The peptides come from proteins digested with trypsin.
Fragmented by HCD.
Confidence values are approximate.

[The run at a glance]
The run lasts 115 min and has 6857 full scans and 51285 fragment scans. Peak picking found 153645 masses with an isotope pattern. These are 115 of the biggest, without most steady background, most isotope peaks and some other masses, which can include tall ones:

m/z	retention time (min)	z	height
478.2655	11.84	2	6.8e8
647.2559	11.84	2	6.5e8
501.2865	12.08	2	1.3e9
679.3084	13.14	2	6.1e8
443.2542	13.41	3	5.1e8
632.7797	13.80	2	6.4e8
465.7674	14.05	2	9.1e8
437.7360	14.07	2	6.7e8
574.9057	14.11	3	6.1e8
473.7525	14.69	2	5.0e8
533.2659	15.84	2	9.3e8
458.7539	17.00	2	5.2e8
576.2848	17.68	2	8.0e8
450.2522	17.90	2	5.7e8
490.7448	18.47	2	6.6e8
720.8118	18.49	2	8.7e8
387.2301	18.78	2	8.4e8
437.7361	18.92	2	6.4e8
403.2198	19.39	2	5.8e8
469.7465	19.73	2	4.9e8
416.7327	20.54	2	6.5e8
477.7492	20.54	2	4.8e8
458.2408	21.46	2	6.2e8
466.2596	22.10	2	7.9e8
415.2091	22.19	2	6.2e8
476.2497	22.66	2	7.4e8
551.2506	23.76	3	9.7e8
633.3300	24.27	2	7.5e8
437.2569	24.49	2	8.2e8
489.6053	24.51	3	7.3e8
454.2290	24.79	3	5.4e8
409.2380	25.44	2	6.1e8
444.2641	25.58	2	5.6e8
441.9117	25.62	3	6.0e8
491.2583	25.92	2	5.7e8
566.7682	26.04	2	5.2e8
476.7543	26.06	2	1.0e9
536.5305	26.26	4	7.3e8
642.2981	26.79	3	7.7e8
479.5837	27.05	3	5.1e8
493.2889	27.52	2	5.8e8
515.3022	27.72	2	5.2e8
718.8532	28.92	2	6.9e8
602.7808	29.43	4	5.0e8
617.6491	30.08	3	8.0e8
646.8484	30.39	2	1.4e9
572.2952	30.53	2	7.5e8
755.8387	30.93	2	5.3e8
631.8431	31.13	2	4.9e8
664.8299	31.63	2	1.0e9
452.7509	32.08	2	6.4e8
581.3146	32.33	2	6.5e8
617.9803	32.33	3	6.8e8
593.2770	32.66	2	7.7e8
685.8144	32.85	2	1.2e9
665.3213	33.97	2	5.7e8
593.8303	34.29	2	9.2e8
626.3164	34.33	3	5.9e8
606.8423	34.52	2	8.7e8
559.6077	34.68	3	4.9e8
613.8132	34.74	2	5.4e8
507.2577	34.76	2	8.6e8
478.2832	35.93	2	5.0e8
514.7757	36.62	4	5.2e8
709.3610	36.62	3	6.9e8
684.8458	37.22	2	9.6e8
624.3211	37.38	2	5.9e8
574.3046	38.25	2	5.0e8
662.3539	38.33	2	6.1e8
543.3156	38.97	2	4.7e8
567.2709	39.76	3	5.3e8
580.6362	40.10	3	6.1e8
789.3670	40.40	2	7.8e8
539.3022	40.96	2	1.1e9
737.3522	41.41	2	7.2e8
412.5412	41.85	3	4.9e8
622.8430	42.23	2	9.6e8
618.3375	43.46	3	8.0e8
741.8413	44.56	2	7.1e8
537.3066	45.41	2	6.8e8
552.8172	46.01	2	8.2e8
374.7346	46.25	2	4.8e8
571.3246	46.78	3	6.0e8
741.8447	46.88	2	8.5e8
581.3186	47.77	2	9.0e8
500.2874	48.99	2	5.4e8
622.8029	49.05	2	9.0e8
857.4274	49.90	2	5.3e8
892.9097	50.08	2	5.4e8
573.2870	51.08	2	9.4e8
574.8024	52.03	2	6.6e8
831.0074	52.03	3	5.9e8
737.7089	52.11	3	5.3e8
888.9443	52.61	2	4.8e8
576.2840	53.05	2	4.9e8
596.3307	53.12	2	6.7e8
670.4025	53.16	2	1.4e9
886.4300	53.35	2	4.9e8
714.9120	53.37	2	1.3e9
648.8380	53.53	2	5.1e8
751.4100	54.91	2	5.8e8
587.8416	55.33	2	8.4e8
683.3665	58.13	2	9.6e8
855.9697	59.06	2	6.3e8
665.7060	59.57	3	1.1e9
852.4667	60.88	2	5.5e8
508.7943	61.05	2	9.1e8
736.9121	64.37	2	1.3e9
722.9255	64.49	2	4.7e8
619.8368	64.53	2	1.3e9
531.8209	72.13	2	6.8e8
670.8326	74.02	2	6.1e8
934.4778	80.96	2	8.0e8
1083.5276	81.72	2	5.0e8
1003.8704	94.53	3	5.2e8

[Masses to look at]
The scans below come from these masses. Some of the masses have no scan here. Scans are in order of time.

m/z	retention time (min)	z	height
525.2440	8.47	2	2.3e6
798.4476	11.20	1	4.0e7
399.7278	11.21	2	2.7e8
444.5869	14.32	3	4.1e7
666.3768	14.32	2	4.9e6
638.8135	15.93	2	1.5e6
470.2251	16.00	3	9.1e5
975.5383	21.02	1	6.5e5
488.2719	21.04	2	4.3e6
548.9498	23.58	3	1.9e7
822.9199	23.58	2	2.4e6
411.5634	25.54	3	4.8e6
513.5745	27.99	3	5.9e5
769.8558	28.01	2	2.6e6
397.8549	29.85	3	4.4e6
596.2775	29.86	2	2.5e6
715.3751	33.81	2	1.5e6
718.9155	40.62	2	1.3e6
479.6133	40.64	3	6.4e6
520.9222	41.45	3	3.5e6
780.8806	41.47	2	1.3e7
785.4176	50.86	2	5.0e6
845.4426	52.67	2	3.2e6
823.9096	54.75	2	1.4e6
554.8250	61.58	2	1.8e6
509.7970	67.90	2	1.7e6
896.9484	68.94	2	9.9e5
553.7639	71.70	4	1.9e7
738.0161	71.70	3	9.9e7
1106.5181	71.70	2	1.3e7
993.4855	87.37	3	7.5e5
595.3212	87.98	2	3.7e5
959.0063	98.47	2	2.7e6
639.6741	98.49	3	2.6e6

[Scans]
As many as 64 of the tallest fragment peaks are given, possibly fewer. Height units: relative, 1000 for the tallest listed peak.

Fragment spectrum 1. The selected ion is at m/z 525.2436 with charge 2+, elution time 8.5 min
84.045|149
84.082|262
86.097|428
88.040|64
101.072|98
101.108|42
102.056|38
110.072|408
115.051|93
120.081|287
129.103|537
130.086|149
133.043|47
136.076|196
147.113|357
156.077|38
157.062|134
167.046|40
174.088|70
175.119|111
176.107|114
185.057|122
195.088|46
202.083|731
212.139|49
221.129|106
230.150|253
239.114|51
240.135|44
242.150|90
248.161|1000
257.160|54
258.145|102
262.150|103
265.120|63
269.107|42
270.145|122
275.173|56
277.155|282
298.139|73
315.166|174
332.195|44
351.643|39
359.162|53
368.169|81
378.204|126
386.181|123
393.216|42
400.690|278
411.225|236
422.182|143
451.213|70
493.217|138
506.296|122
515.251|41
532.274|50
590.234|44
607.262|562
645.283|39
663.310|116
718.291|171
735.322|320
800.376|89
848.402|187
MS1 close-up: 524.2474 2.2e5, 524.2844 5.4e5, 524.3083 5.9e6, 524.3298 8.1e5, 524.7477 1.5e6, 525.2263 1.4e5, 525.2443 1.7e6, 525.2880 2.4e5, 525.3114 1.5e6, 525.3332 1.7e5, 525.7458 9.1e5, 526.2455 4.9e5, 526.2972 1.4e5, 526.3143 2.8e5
Proposed peptide: SNLQNAC[+57.0215]SR (99%)
Matched peaks: {"175.119": "y1", "262.150": "y2", "422.182": "y3", "493.217": "y4", "607.262": "y5", "735.322": "y6", "368.169": "y6²⁺", "848.402": "y7", "202.083": "b2", "315.166": "b3", "590.234": "y5-NH3", "718.291": "y6-NH3", "359.162": "y6-H2O²⁺", "185.057": "b2-NH3", "298.139": "b3-NH3", "174.088": "a2", "84.045": "immonium Q-NH3", "86.097": "immonium L/I", "101.072": "immonium Q", "133.043": "immonium C(cam)"}

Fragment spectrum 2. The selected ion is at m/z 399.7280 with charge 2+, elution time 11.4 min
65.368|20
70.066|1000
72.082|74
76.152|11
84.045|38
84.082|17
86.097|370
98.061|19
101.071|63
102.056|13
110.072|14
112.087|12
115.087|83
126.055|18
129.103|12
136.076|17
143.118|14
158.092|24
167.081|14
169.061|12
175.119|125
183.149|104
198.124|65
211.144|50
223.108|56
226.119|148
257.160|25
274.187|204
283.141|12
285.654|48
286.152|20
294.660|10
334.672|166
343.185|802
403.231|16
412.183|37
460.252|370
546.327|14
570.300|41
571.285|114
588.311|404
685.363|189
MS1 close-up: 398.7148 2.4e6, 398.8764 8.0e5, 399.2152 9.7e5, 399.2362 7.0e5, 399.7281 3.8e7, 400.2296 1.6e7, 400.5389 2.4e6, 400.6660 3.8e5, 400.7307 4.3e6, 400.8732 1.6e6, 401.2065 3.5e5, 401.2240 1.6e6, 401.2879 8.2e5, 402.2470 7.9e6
Proposed peptide: LPQGEVR (99%)
Matched peaks: {"175.119": "y1", "274.187": "y2", "403.231": "y3", "460.252": "y4", "588.311": "y5", "294.660": "y5²⁺", "685.363": "y6", "343.185": "y6²⁺", "211.144": "b2", "158.092": "y1-NH3", "257.160": "y2-NH3", "570.300": "y5-H2O", "571.285": "y5-NH3", "285.654": "y5-H2O²⁺", "334.672": "y6-NH3²⁺", "183.149": "a2", "198.124": "internal-PQ-CO", "226.119": "internal-PQ", "283.141": "internal-PQG", "412.183": "internal-PQGE", "70.066": "immonium P", "72.082": "immonium V", "84.045": "immonium E-H2O", "86.097": "immonium L/I", "101.071": "immonium Q", "102.056": "immonium E", "112.087": "immonium R-NH3"}

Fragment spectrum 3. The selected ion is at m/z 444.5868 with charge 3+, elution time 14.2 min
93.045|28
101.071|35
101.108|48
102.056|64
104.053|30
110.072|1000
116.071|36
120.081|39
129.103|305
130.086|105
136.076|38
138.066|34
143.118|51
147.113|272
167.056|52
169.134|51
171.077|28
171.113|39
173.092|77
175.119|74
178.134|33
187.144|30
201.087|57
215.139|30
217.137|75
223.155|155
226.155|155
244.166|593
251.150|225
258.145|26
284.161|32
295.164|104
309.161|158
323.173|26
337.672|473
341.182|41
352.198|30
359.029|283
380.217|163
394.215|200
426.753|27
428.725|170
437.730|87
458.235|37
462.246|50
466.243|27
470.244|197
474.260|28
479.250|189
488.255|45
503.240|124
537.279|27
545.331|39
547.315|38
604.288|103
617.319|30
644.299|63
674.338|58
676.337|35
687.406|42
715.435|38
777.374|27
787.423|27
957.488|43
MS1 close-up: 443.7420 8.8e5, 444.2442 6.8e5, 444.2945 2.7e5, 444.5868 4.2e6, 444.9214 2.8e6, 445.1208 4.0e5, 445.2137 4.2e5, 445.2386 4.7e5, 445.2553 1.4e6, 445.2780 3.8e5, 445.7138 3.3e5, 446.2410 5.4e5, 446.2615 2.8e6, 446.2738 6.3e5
Proposed peptide: HLTQHGISTIPK (99%)
Matched peaks: {"147.113": "y1", "244.166": "y2", "545.331": "y5", "715.435": "y7", "426.753": "y8²⁺", "251.150": "b2", "352.198": "b3", "617.319": "b5", "309.161": "b5²⁺", "674.338": "b6", "337.672": "b6²⁺", "787.423": "b7", "394.215": "b7²⁺", "437.730": "b8²⁺", "488.255": "b9²⁺", "129.103": "y1-H2O", "130.086": "y1-NH3", "226.155": "y2-H2O", "462.246": "b4-H2O", "428.725": "b8-H2O²⁺", "957.488": "b9-H2O", "479.250": "b9-H2O²⁺", "223.155": "a2", "143.118": "internal-GI-CO", "171.113": "internal-GI", "187.144": "internal-LT-CO", "215.139": "internal-LT", "258.145": "internal-GIS", "101.071": "immonium Q", "101.108": "immonium K", "110.072": "immonium H"}

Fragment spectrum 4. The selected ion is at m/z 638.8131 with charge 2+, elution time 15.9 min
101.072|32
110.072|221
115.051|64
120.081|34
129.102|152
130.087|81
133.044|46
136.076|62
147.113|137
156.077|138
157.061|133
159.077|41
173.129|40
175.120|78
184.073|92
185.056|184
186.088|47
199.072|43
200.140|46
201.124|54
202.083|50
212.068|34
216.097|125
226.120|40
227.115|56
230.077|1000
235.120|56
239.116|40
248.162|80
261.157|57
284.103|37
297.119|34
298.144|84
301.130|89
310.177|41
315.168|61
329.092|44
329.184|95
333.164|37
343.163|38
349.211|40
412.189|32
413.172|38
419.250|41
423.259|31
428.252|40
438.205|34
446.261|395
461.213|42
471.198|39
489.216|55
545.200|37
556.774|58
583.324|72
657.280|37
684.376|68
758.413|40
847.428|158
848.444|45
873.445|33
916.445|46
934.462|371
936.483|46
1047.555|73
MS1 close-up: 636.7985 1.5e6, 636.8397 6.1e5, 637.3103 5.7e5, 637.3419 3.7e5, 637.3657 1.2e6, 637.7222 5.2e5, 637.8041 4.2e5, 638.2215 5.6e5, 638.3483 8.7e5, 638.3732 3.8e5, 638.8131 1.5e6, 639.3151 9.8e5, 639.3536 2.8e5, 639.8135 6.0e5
Proposed peptide: NN[+0.9840]ISYTHPTTK (75%) or N[+0.9840]NISYTHPTTK (25%)
The fragments leave the site open.
Matched peaks for the first candidate: {"147.113": "y1", "248.162": "y2", "349.211": "y3", "446.261": "y4", "583.324": "y5", "684.376": "y6", "847.428": "y7", "934.462": "y8", "1047.555": "y9", "230.077": "b2", "343.163": "b3", "129.102": "y1-H2O", "130.087": "y1-NH3", "428.252": "y4-H2O", "916.445": "y8-H2O", "212.068": "b2-H2O", "412.189": "b4-H2O", "413.172": "b4-NH3", "202.083": "a2", "315.168": "a3", "173.129": "internal-IS-CO", "201.124": "internal-IS", "235.120": "internal-HP", "239.116": "internal-TH", "489.216": "internal-SYTH", "110.072": "immonium H", "136.076": "immonium Y"}

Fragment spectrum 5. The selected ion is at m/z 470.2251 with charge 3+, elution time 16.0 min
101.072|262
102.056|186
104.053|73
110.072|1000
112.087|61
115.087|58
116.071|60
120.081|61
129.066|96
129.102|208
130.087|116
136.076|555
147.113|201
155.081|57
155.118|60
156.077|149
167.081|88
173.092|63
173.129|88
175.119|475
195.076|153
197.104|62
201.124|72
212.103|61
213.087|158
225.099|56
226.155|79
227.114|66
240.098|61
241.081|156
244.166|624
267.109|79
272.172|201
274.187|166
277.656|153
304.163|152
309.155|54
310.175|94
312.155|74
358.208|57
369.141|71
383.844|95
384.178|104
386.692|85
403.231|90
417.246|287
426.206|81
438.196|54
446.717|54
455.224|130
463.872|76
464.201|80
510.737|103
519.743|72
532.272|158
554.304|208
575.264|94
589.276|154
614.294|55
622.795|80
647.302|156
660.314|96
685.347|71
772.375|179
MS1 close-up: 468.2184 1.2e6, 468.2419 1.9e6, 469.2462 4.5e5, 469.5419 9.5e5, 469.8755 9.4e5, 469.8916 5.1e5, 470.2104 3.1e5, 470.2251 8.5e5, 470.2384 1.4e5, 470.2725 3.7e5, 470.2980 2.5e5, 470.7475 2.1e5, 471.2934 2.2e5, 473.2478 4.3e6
Proposed peptide: YGRPDATDEEVR isolated at M+1 (99%)
Matched peaks: {"175.119": "y1", "274.187": "y2", "403.231": "y3", "532.272": "y4", "647.302": "y5", "622.795": "y11²⁺", "589.276": "b5", "660.314": "b6", "614.294": "y11-NH3²⁺", "102.056": "immonium E", "112.087": "immonium R-NH3", "136.076": "immonium Y"}

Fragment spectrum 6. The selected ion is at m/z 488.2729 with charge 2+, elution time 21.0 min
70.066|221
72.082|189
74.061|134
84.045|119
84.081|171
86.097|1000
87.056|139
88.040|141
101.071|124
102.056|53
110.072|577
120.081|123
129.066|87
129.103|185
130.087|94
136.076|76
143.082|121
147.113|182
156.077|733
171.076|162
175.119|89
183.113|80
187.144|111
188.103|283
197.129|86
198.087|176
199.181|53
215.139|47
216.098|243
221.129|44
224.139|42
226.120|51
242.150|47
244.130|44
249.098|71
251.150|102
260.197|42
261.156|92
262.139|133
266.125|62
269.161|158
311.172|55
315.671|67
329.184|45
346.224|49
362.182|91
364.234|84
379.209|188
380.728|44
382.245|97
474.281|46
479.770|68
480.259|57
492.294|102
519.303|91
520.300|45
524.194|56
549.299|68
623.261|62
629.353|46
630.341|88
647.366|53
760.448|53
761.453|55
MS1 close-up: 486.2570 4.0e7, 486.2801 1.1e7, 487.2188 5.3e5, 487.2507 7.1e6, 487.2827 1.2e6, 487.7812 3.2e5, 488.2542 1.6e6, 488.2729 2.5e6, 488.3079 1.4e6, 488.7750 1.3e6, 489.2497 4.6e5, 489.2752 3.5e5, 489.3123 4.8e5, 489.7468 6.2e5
Proposed peptide: NTIQHLIH (99%)
Matched peaks: {"156.077": "y1", "269.161": "y2", "382.245": "y3", "519.303": "y4", "647.366": "y5", "760.448": "y6", "380.728": "y6²⁺", "216.098": "b2", "329.184": "b3", "251.150": "y2-H2O", "364.234": "y3-H2O", "630.341": "y5-NH3", "315.671": "y5-NH3²⁺", "198.087": "b2-H2O", "311.172": "b3-H2O", "87.056": "a1", "188.103": "a2", "187.144": "internal-TI-CO", "197.129": "internal-TI-H2O", "215.139": "internal-TI", "242.150": "internal-IQ", "266.125": "internal-QH", "379.209": "internal-IQH", "480.259": "internal-TIQH", "492.294": "internal-IQHL", "74.061": "immonium T", "84.045": "immonium Q-NH3", "86.097": "immonium L/I", "101.071": "immonium Q", "110.072": "immonium H"}

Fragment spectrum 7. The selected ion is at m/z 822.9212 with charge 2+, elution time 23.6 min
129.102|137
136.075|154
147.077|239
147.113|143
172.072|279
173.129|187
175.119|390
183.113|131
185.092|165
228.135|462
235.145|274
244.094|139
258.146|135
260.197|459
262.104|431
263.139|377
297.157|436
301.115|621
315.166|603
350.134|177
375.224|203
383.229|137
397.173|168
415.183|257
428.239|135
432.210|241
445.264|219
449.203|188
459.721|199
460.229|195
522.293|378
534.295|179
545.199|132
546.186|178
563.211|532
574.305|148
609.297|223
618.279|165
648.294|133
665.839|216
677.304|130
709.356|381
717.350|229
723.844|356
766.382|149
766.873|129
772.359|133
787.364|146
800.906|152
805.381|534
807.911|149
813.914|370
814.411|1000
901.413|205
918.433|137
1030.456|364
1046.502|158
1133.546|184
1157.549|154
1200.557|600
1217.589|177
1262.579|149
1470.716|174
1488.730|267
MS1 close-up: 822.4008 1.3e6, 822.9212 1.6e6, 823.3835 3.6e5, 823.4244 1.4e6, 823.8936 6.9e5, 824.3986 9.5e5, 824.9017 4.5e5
Proposed peptide: LNSIGLENTEENRR (99%)
Matched peaks: {"175.119": "y1", "445.264": "y3", "574.305": "y4", "918.433": "y7", "459.721": "y7²⁺", "1217.589": "y10", "609.297": "y10²⁺", "665.839": "y11²⁺", "709.356": "y12²⁺", "766.382": "y13²⁺", "228.135": "b2", "315.166": "b3", "1470.716": "b13", "428.239": "y3-NH3", "787.364": "y6-NH3", "901.413": "y7-NH3", "1030.456": "y8-NH3", "297.157": "b3-H2O", "813.914": "parent-H2O²⁺", "814.411": "parent-NH3²⁺", "244.094": "internal-EN", "258.146": "internal-SIG"}

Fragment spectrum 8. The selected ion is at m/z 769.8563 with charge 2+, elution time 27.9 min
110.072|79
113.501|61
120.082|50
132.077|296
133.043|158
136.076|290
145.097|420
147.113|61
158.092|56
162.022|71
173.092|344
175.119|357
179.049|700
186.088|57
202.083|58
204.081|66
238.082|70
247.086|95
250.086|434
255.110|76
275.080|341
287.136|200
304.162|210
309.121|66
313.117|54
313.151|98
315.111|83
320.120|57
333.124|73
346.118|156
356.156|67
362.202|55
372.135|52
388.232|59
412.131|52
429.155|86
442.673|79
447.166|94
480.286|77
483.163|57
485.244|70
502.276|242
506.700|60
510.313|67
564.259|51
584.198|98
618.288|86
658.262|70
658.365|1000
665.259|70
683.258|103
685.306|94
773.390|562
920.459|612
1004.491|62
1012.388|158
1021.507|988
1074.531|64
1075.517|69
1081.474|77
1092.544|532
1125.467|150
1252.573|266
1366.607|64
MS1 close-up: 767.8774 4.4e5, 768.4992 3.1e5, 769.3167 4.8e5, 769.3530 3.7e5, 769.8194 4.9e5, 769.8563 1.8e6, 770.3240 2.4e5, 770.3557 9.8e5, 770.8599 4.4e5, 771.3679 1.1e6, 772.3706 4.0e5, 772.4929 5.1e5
Proposed peptide: TANC[+57.0215]ATFDGVNNVR (99%)
Matched peaks: {"175.119": "y1", "388.232": "y3", "502.276": "y4", "658.365": "y6", "773.390": "y7", "920.459": "y8", "1021.507": "y9", "1092.544": "y10", "1252.573": "y11", "1366.607": "y12", "173.092": "b2", "287.136": "b3", "447.166": "b4", "158.092": "y1-NH3", "485.244": "y4-NH3", "1074.531": "y10-H2O", "1075.517": "y10-NH3", "429.155": "b4-H2O", "145.097": "a2", "186.088": "internal-AN", "247.086": "internal-NC[+57.0215]-CO", "275.080": "internal-NC[+57.0215]", "315.111": "internal-C[+57.0215]AT-H2O", "333.124": "internal-C[+57.0215]AT", "346.118": "internal-ANC[+57.0215]", "120.082": "immonium F", "133.043": "immonium C(cam)"}

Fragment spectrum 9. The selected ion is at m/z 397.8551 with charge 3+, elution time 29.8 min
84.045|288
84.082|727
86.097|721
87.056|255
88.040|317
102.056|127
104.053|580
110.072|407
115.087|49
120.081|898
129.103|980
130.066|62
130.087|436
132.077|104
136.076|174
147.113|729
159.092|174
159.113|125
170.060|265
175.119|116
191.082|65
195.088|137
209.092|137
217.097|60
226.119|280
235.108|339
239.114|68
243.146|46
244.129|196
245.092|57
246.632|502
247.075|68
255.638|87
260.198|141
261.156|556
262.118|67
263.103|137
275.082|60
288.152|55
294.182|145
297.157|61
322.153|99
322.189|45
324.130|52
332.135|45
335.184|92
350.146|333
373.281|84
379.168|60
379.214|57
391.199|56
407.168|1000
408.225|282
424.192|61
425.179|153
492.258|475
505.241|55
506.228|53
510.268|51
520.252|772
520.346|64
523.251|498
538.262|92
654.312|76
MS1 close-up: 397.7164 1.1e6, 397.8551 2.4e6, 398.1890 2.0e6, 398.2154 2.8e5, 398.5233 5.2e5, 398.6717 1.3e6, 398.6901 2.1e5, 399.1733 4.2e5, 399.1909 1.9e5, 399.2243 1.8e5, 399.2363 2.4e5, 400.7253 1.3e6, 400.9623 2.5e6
Proposed peptide: ETHGLMDFNK (99%)
Matched peaks: {"147.113": "y1", "261.156": "y2", "408.225": "y3", "523.251": "y4", "425.179": "b4", "538.262": "b5", "129.103": "y1-H2O", "130.087": "y1-NH3", "243.146": "y2-H2O", "244.129": "y2-NH3", "391.199": "y3-NH3", "505.241": "y4-H2O", "506.228": "y4-NH3", "350.146": "b3-H2O", "407.168": "b4-H2O", "520.252": "b5-H2O", "102.056": "a1", "510.268": "a5", "195.088": "internal-HG", "235.108": "internal-DF-CO", "239.114": "internal-TH", "247.075": "internal-MD", "262.118": "internal-FN", "263.103": "internal-DF", "84.045": "immonium E-H2O", "84.082": "immonium K-NH3", "86.097": "immonium L/I", "87.056": "immonium N", "88.040": "immonium D", "104.053": "immonium M", "110.072": "immonium H", "120.081": "immonium F"}

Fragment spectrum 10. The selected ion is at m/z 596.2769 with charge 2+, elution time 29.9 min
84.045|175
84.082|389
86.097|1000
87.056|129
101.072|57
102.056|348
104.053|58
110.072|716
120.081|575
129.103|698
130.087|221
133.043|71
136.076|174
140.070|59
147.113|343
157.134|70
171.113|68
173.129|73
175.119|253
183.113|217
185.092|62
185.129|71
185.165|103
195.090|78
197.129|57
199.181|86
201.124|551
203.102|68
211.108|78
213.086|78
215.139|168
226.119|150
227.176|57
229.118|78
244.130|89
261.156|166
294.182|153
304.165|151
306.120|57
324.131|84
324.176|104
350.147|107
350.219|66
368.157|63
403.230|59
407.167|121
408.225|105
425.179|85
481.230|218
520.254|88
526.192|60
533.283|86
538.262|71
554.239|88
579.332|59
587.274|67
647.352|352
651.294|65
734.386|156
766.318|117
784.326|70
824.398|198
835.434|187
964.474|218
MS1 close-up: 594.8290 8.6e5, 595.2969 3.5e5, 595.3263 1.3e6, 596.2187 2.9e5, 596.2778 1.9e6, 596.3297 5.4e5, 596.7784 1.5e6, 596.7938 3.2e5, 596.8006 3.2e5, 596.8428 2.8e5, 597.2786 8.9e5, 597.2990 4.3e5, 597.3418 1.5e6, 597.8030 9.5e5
Same neutral mass as scan 9, at another charge and at about the same time. Shared peaks include that scan's b4, b5, y1, y2 and y3.
Proposed peptide: ETHGLMDFNK (99%)
Matched peaks: {"147.113": "y1", "261.156": "y2", "408.225": "y3", "824.398": "y7", "481.230": "y8²⁺", "368.157": "b3", "425.179": "b4", "538.262": "b5", "784.326": "b7", "129.103": "y1-H2O", "130.087": "y1-NH3", "244.130": "y2-NH3", "213.086": "b2-H2O", "350.147": "b3-H2O", "407.167": "b4-H2O", "520.254": "b5-H2O", "651.294": "b6-H2O", "766.318": "b7-H2O", "102.056": "a1", "203.102": "a2", "587.274": "parent-H2O²⁺", "171.113": "internal-GL", "195.090": "internal-HG", "84.045": "immonium E-H2O", "84.082": "immonium K-NH3", "86.097": "immonium L/I", "87.056": "immonium N", "104.053": "immonium M", "110.072": "immonium H", "120.081": "immonium F"}
Looks chimeric with: EVETSPFVER, 2+, precursor 596.80. Ions: y1 175.119, b2 229.118, y3 403.230, y5 647.352, y6 734.386, y7 835.434, y8 964.474

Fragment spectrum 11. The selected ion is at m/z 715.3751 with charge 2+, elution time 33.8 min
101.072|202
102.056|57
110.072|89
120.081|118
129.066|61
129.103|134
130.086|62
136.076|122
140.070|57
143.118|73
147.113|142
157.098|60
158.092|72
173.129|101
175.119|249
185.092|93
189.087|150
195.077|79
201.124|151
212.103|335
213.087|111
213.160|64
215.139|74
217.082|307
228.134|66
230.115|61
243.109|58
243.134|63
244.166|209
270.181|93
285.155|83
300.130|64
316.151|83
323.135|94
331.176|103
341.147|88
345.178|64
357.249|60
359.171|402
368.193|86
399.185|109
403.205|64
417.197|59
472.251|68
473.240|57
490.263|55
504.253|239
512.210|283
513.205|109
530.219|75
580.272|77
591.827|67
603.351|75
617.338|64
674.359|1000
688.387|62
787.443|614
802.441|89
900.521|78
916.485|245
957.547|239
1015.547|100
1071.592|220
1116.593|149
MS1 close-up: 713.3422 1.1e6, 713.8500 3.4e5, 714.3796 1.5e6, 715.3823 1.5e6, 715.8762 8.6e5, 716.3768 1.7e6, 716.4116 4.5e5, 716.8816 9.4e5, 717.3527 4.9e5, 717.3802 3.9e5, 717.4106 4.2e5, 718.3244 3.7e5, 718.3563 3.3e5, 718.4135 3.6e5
Proposed peptide: ETQNGLIGITNGGR (99%)
Matched peaks: {"175.119": "y1", "403.205": "y4", "504.253": "y5", "617.338": "y6", "674.359": "y7", "787.443": "y8", "900.521": "y9", "957.547": "y10", "1071.592": "y11", "530.219": "b5", "158.092": "y1-NH3", "213.087": "b2-H2O", "341.147": "b3-H2O", "512.210": "b5-H2O", "102.056": "a1", "285.155": "internal-NGL", "300.130": "internal-QNG", "101.072": "immonium Q"}

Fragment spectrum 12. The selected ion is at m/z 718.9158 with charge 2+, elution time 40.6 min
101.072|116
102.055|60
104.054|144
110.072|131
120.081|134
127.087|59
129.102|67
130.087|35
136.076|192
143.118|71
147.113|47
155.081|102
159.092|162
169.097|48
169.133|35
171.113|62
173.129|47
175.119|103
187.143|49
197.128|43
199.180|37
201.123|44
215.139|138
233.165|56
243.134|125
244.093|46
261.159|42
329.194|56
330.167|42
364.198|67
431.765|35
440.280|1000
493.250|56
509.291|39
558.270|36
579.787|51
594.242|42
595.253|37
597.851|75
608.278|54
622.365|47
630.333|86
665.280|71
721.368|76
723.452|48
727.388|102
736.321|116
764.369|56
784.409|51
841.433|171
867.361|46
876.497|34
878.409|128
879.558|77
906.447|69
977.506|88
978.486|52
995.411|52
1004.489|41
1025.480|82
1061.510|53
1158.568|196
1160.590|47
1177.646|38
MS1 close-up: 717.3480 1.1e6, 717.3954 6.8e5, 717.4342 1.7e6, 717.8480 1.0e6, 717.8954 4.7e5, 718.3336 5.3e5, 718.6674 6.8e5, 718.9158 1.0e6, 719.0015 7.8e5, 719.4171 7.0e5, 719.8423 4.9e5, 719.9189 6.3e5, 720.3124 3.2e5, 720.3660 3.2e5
Proposed peptide: IESLDPALIRPGR (90%)
Matched peaks: {"175.119": "y1", "329.194": "y3", "879.558": "y8", "440.280": "y8²⁺", "597.851": "y11²⁺", "243.134": "b2", "330.167": "b3", "431.765": "y8-NH3²⁺", "215.139": "a2", "102.055": "immonium E"}
Looks chimeric with: AVDQFNGVDFNGR, 2+, precursor 719.84. Ions: b2 171.113, y4 493.250, y5 608.278, y7 764.369, y8 878.409, y9 1025.480

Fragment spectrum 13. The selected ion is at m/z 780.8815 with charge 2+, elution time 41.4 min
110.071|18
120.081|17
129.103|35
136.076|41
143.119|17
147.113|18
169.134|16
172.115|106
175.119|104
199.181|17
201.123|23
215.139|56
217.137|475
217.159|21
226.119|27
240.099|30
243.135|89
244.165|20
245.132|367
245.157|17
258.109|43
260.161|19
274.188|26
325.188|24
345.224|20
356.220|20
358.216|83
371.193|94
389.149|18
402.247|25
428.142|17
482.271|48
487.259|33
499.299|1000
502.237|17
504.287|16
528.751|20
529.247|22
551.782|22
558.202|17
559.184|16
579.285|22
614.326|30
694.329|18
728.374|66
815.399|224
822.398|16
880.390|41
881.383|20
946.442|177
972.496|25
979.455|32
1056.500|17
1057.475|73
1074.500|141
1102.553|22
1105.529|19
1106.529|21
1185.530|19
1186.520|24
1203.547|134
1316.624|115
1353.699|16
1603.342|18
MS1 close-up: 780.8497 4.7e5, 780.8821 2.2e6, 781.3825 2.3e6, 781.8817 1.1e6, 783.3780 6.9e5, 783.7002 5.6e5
Proposed peptide: MILEQMSNDPGAVR (99%)
Matched peaks: {"175.119": "y1", "274.188": "y2", "345.224": "y3", "402.247": "y4", "499.299": "y5", "614.326": "y6", "728.374": "y7", "815.399": "y8", "946.442": "y9", "1074.500": "y10", "1203.547": "y11", "1316.624": "y12", "245.132": "b2", "358.216": "b3", "487.259": "b4", "482.271": "y5-NH3", "1057.475": "y10-NH3", "528.751": "y10-H2O²⁺", "1185.530": "y11-H2O", "1186.520": "y11-NH3", "217.137": "a2", "215.139": "internal-LE-CO", "226.119": "internal-PGA", "240.099": "internal-EQ-H2O", "243.135": "internal-LE", "258.109": "internal-EQ", "325.188": "internal-PGAV", "356.220": "internal-ILE", "371.193": "internal-LEQ", "389.149": "internal-EQM", "502.237": "internal-LEQM"}

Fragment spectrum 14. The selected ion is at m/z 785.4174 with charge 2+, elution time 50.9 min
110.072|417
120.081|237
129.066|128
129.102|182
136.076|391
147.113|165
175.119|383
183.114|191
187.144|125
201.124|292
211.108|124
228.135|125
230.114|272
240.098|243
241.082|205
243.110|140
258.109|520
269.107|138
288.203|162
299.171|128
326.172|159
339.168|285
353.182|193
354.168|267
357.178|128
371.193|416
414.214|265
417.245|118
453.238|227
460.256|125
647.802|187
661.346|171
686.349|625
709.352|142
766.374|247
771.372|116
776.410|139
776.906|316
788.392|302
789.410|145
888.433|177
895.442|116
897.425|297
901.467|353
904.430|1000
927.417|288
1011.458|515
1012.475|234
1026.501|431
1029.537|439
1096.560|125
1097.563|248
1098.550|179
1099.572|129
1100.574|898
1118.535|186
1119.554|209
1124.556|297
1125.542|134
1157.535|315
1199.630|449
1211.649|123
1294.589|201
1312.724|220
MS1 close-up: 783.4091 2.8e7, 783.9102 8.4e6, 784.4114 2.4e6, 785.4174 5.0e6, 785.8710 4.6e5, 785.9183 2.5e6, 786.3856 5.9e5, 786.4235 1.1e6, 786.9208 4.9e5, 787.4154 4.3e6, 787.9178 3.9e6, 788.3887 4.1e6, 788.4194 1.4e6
Proposed peptide: QEIVAQLQNEEIR (99%)
Matched peaks: {"175.119": "y1", "288.203": "y2", "417.245": "y3", "788.392": "y6", "901.467": "y7", "1029.537": "y8", "1100.574": "y9", "1199.630": "y10", "1312.724": "y11", "258.109": "b2", "371.193": "b3", "771.372": "y6-NH3", "240.098": "b2-H2O", "241.082": "b2-NH3", "353.182": "b3-H2O", "354.168": "b3-NH3", "453.238": "b4-NH3", "230.114": "a2", "776.410": "parent-H2O²⁺", "776.906": "parent-NH3²⁺", "299.171": "internal-VAQ"}

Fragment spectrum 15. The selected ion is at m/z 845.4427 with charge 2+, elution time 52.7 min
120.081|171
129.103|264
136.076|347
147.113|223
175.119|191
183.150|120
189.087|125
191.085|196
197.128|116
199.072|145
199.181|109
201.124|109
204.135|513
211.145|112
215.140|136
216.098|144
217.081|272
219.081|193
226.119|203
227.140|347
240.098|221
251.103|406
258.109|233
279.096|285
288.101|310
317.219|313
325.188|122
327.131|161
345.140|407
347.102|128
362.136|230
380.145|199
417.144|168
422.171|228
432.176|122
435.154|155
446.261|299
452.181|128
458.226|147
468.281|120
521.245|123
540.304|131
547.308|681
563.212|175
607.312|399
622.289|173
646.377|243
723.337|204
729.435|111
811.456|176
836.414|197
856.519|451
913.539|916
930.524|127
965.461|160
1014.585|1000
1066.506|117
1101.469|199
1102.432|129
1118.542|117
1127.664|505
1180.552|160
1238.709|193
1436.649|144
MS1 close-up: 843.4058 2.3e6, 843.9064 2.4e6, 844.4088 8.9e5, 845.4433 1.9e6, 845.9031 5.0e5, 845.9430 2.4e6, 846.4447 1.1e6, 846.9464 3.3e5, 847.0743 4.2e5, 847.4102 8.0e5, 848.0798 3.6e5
Proposed peptide: MSSEQLTGPLVTEIGK (99%)
Matched peaks: {"147.113": "y1", "204.135": "y2", "317.219": "y3", "446.261": "y4", "547.308": "y5", "646.377": "y6", "856.519": "y8", "913.539": "y9", "1014.585": "y10", "1127.664": "y11", "219.081": "b2", "435.154": "b4", "563.212": "b5", "129.103": "y1-H2O", "1238.709": "y12-NH3", "288.101": "b3-H2O", "417.144": "b4-H2O", "191.085": "a2", "183.150": "internal-PL-CO", "189.087": "internal-SE-CO", "197.128": "internal-LT-H2O", "199.072": "internal-SE-H2O", "201.124": "internal-VT", "211.145": "internal-PL", "215.140": "internal-LT", "217.081": "internal-SE", "240.098": "internal-EQ-H2O", "258.109": "internal-EQ", "327.131": "internal-SEQ-H2O", "345.140": "internal-SEQ", "432.176": "internal-SSEQ", "458.226": "internal-SEQL", "540.304": "internal-PLVTE"}

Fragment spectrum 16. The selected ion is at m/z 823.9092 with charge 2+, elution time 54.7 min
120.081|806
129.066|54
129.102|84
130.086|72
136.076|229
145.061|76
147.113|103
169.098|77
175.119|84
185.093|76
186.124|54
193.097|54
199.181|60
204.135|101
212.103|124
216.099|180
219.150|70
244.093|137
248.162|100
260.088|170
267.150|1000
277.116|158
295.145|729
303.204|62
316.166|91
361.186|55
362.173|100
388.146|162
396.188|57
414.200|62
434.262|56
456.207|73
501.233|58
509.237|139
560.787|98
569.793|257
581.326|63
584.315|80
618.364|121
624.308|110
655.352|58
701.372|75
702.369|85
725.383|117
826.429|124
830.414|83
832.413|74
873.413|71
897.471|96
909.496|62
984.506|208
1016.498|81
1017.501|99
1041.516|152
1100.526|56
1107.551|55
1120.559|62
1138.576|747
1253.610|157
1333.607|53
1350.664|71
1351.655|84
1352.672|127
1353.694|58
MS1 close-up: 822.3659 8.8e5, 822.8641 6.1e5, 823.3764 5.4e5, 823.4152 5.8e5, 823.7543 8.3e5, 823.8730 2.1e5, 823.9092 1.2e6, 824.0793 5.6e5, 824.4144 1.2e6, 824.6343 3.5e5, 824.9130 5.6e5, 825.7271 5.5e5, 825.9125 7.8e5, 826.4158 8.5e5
Proposed peptide: FFVDPGSATGSFSVTK (99%)
Matched peaks: {"147.113": "y1", "248.162": "y2", "434.262": "y4", "581.326": "y5", "725.383": "y7", "826.429": "y8", "897.471": "y9", "984.506": "y10", "1041.516": "y11", "1138.576": "y12", "569.793": "y12²⁺", "1253.610": "y13", "1352.672": "y14", "295.145": "b2", "509.237": "b4", "129.102": "y1-H2O", "130.086": "y1-NH3", "1120.559": "y12-H2O", "560.787": "y12-H2O²⁺", "267.150": "a2", "145.061": "internal-GS", "216.099": "internal-GSA", "362.173": "internal-FVD", "414.200": "internal-PGSAT", "120.081": "immonium F"}

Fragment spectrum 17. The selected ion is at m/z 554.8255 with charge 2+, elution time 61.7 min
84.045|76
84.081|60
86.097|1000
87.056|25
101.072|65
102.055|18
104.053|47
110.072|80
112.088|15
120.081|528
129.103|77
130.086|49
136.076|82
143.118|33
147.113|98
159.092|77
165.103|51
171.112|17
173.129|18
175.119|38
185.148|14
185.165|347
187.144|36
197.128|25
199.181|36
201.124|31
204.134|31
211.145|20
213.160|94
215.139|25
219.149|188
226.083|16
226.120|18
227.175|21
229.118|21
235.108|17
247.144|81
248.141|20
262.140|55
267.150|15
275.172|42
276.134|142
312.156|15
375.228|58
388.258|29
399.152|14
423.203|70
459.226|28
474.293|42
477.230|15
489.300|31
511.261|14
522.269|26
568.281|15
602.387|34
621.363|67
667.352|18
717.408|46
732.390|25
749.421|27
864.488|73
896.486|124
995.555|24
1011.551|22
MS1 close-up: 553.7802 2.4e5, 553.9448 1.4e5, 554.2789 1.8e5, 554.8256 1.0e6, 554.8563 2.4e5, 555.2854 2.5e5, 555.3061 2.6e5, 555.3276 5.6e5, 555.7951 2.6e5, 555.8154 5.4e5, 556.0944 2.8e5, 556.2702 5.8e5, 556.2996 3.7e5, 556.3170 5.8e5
Proposed peptide: IVFQFVLDK (99%)
Matched peaks: {"147.113": "y1", "262.140": "y2", "375.228": "y3", "474.293": "y4", "621.363": "y5", "749.421": "y6", "896.486": "y7", "995.555": "y8", "213.160": "b2", "129.103": "y1-H2O", "130.086": "y1-NH3", "732.390": "y6-NH3", "185.165": "a2", "201.124": "internal-LD-CO", "219.149": "internal-VF-CO", "229.118": "internal-LD", "247.144": "internal-VF", "248.141": "internal-FQ-CO", "276.134": "internal-FQ", "423.203": "internal-FQF", "522.269": "internal-VFQF", "84.045": "immonium Q-NH3", "84.081": "immonium K-NH3", "86.097": "immonium L/I", "101.072": "immonium Q", "120.081": "immonium F"}

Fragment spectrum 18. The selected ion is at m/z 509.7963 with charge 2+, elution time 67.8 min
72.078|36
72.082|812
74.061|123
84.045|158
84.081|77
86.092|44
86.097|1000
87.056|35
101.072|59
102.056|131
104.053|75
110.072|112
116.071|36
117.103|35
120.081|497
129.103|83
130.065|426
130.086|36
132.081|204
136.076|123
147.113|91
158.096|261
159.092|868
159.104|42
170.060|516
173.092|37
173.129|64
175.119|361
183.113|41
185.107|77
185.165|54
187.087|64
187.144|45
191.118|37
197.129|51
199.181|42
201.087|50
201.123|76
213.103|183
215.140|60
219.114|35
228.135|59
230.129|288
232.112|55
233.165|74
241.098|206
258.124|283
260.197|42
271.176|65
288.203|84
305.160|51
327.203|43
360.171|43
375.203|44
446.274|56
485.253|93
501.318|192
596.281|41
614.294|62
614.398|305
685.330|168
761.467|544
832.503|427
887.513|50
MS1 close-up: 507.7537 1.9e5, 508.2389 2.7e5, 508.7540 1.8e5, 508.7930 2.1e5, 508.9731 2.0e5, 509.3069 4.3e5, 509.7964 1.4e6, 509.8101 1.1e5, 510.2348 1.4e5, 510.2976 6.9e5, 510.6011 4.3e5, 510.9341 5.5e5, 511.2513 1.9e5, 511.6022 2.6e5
Proposed peptide: WAFLNVLR (99%)
Matched peaks: {"175.119": "y1", "288.203": "y2", "501.318": "y4", "614.398": "y5", "761.467": "y6", "832.503": "y7", "258.124": "b2", "271.176": "y2-NH3", "230.129": "a2", "191.118": "internal-AF-CO", "219.114": "internal-AF", "228.135": "internal-LN", "327.203": "internal-LNV", "375.203": "internal-FLN", "72.082": "immonium V", "86.097": "immonium L/I", "87.056": "immonium N", "120.081": "immonium F", "159.092": "immonium W"}

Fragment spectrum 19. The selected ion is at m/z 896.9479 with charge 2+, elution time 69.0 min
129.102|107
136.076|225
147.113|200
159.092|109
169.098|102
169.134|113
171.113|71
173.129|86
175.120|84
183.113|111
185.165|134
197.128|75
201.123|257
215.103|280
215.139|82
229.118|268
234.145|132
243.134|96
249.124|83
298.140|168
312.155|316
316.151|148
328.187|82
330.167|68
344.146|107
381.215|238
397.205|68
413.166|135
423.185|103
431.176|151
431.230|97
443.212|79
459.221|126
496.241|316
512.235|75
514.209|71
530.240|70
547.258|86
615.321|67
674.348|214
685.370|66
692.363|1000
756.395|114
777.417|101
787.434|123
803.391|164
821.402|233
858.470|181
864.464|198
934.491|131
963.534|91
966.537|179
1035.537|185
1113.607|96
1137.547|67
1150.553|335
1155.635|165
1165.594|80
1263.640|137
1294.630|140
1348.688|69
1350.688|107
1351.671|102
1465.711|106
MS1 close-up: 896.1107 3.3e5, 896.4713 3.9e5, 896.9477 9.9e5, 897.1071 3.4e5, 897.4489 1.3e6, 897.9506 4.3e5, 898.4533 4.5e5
Proposed peptide: VDLDSLDTLEPVDFSK (99%)
Matched peaks: {"147.113": "y1", "234.145": "y2", "381.215": "y3", "496.241": "y4", "692.363": "y6", "821.402": "y7", "934.491": "y8", "1035.537": "y9", "1150.553": "y10", "1263.640": "y11", "1350.688": "y12", "1465.711": "y13", "215.103": "b2", "328.187": "b3", "443.212": "b4", "530.240": "b5", "129.102": "y1-H2O", "674.348": "y6-H2O", "803.391": "y7-H2O", "512.235": "b5-H2O", "169.134": "internal-PV-CO", "173.129": "internal-SL-CO", "183.113": "internal-SL-H2O", "197.128": "internal-PV", "201.123": "internal-SL", "215.139": "internal-TL", "229.118": "internal-DL", "243.134": "internal-LE", "298.140": "internal-LDS-H2O", "312.155": "internal-PVD", "316.151": "internal-LDS", "330.167": "internal-LDT", "344.146": "internal-DLD", "431.176": "internal-DLDS"}

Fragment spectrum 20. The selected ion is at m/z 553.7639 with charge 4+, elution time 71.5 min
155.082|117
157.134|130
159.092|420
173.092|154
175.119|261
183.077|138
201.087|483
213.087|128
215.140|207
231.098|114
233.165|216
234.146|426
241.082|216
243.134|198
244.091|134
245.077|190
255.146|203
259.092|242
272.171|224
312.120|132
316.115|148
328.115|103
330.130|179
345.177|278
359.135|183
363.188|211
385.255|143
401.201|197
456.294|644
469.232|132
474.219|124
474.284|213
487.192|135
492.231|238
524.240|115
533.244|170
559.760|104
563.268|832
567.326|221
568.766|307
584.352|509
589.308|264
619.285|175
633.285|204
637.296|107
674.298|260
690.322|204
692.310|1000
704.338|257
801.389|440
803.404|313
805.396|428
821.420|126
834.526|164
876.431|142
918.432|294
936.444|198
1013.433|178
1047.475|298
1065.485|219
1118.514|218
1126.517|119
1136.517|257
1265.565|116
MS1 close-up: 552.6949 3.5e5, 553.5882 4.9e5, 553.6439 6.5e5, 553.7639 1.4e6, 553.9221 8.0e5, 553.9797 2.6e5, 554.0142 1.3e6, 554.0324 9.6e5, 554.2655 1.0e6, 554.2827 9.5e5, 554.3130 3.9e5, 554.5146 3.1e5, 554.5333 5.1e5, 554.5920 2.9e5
Proposed peptide: EELQHALDEAEAALEAEESK (99%)
Matched peaks: {"234.146": "y2", "363.188": "y3", "492.231": "y4", "563.268": "y5", "692.310": "y6", "805.396": "y7", "876.431": "y8", "259.092": "b2", "637.296": "b5", "821.420": "b7", "936.444": "b8", "1065.485": "b9", "533.244": "b9²⁺", "1136.517": "b10", "568.766": "b10²⁺", "1265.565": "b11", "633.285": "b11²⁺", "345.177": "y3-H2O", "173.092": "y3-H2O²⁺", "474.219": "y4-H2O", "674.298": "y6-H2O", "241.082": "b2-H2O", "619.285": "b5-H2O", "690.322": "b6-H2O", "803.404": "b7-H2O", "918.432": "b8-H2O", "1047.475": "b9-H2O", "524.240": "b9-H2O²⁺", "1118.514": "b10-H2O", "559.760": "b10-H2O²⁺", "231.098": "a2", "183.077": "internal-EA-H2O", "201.087": "internal-EA", "215.140": "internal-EL-CO", "243.134": "internal-EL", "245.077": "internal-DE", "312.120": "internal-EAE-H2O", "316.115": "internal-DEA", "330.130": "internal-EAE"}
Looks chimeric with: LFQDEQHDLFQDLQALPR, 4+, precursor 554.03. Ions: y1 175.119, y2 272.171, y3 385.255, y4 456.294, y5 584.352, b8 1013.433, b9 1126.517

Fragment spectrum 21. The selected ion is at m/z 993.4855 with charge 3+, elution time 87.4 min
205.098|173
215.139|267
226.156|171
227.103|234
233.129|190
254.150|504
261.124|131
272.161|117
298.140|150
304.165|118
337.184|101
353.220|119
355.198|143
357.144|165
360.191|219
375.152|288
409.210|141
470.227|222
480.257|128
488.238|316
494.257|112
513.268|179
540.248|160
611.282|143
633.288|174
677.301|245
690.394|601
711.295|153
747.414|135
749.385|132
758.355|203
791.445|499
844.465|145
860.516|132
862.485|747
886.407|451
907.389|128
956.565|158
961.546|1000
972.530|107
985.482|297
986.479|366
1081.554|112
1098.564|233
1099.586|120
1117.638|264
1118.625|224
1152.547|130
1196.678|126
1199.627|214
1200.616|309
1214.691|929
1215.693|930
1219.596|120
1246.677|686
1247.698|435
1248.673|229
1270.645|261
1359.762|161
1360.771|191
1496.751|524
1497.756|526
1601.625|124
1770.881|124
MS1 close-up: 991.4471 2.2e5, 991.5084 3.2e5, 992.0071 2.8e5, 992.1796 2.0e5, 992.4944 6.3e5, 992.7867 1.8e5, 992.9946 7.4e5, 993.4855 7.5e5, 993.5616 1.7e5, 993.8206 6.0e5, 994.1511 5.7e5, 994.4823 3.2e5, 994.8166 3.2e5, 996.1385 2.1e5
Proposed peptide: GFVEDYPYVAMDTEFPGVVATPLGTFR (90%)
Matched peaks: {"480.257": "y4", "690.394": "y6", "791.445": "y7", "862.485": "y8", "961.546": "y9", "1117.638": "y11", "1214.691": "y12", "205.098": "b2", "304.165": "b3", "711.295": "b6", "337.184": "y6-NH3²⁺", "844.465": "y8-H2O", "1196.678": "y12-H2O", "254.150": "internal-PGV", "272.161": "internal-VAT", "353.220": "internal-PGVV", "360.191": "internal-PYV", "677.301": "internal-PYVAMD", "1215.693": "y12 isotope"}

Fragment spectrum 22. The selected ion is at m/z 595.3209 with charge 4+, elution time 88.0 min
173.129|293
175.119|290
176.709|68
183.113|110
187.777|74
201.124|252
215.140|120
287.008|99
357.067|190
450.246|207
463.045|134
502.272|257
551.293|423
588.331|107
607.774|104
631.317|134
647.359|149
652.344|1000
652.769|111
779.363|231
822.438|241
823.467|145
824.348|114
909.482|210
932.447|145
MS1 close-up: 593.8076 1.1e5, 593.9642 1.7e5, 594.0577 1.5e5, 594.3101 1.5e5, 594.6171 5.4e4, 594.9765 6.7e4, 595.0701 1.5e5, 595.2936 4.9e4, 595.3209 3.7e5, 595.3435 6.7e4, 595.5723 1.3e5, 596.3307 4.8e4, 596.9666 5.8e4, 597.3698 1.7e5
Proposed peptide: VTYGDLNHLASLALSGITTFQR isolated at M+1 (90%)
Matched peaks: {"175.119": "y1", "450.246": "y3", "551.293": "y4", "652.344": "y5", "822.438": "y7", "909.482": "y8", "647.359": "y12²⁺", "201.124": "b2", "183.113": "b2-H2O", "631.317": "b6-H2O", "173.129": "a2", "215.140": "internal-IT"}

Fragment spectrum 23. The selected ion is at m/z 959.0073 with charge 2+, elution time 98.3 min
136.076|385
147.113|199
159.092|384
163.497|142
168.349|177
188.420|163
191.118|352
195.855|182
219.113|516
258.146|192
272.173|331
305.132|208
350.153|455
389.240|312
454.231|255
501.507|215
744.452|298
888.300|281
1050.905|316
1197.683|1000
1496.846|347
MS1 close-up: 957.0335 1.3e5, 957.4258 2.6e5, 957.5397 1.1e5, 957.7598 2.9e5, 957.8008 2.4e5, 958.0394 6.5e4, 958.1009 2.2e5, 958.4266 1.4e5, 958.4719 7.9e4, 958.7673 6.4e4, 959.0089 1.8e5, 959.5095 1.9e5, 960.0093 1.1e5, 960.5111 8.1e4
Proposed peptide: AFMAADLPNELIELLEK (90%)
Matched peaks: {"147.113": "y1", "389.240": "y3", "744.452": "y6", "1197.683": "y10", "1496.846": "y13", "219.113": "b2", "350.153": "b3", "258.146": "y2-H2O", "191.118": "a2", "454.231": "internal-LPNE"}

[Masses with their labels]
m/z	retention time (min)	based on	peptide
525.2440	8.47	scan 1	SNLQNAC[+57.0215]SR
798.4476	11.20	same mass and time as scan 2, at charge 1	LPQGEVR
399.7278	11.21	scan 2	LPQGEVR
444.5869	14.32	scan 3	HLTQHGISTIPK
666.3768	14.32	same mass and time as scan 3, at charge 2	HLTQHGISTIPK
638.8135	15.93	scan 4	NN[+0.9840]ISYTHPTTK (site uncertain)
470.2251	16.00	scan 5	YGRPDATDEEVR isolated at M+1
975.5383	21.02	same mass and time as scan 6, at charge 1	NTIQHLIH
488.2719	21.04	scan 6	NTIQHLIH
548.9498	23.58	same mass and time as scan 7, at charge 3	LNSIGLENTEENRR
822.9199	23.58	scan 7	LNSIGLENTEENRR
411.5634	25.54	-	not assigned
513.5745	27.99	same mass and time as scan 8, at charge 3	TANC[+57.0215]ATFDGVNNVR
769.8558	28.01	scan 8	TANC[+57.0215]ATFDGVNNVR
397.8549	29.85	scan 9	ETHGLMDFNK
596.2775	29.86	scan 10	ETHGLMDFNK
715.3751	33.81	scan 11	ETQNGLIGITNGGR
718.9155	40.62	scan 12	IESLDPALIRPGR
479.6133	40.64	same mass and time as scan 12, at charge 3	IESLDPALIRPGR
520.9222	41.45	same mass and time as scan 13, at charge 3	MILEQMSNDPGAVR
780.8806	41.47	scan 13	MILEQMSNDPGAVR
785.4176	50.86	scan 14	QEIVAQLQNEEIR
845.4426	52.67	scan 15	MSSEQLTGPLVTEIGK
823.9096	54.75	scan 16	FFVDPGSATGSFSVTK
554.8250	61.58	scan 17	IVFQFVLDK
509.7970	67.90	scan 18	WAFLNVLR
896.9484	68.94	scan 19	VDLDSLDTLEPVDFSK
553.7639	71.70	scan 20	EELQHALDEAEAALEAEESK
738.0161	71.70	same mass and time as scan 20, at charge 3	EELQHALDEAEAALEAEESK
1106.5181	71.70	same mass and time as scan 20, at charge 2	EELQHALDEAEAALEAEESK
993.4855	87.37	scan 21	GFVEDYPYVAMDTEFPGVVATPLGTFR
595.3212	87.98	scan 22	VTYGDLNHLASLALSGITTFQR isolated at M+1
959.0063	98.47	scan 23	AFMAADLPNELIELLEK
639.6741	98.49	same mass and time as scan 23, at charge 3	AFMAADLPNELIELLEK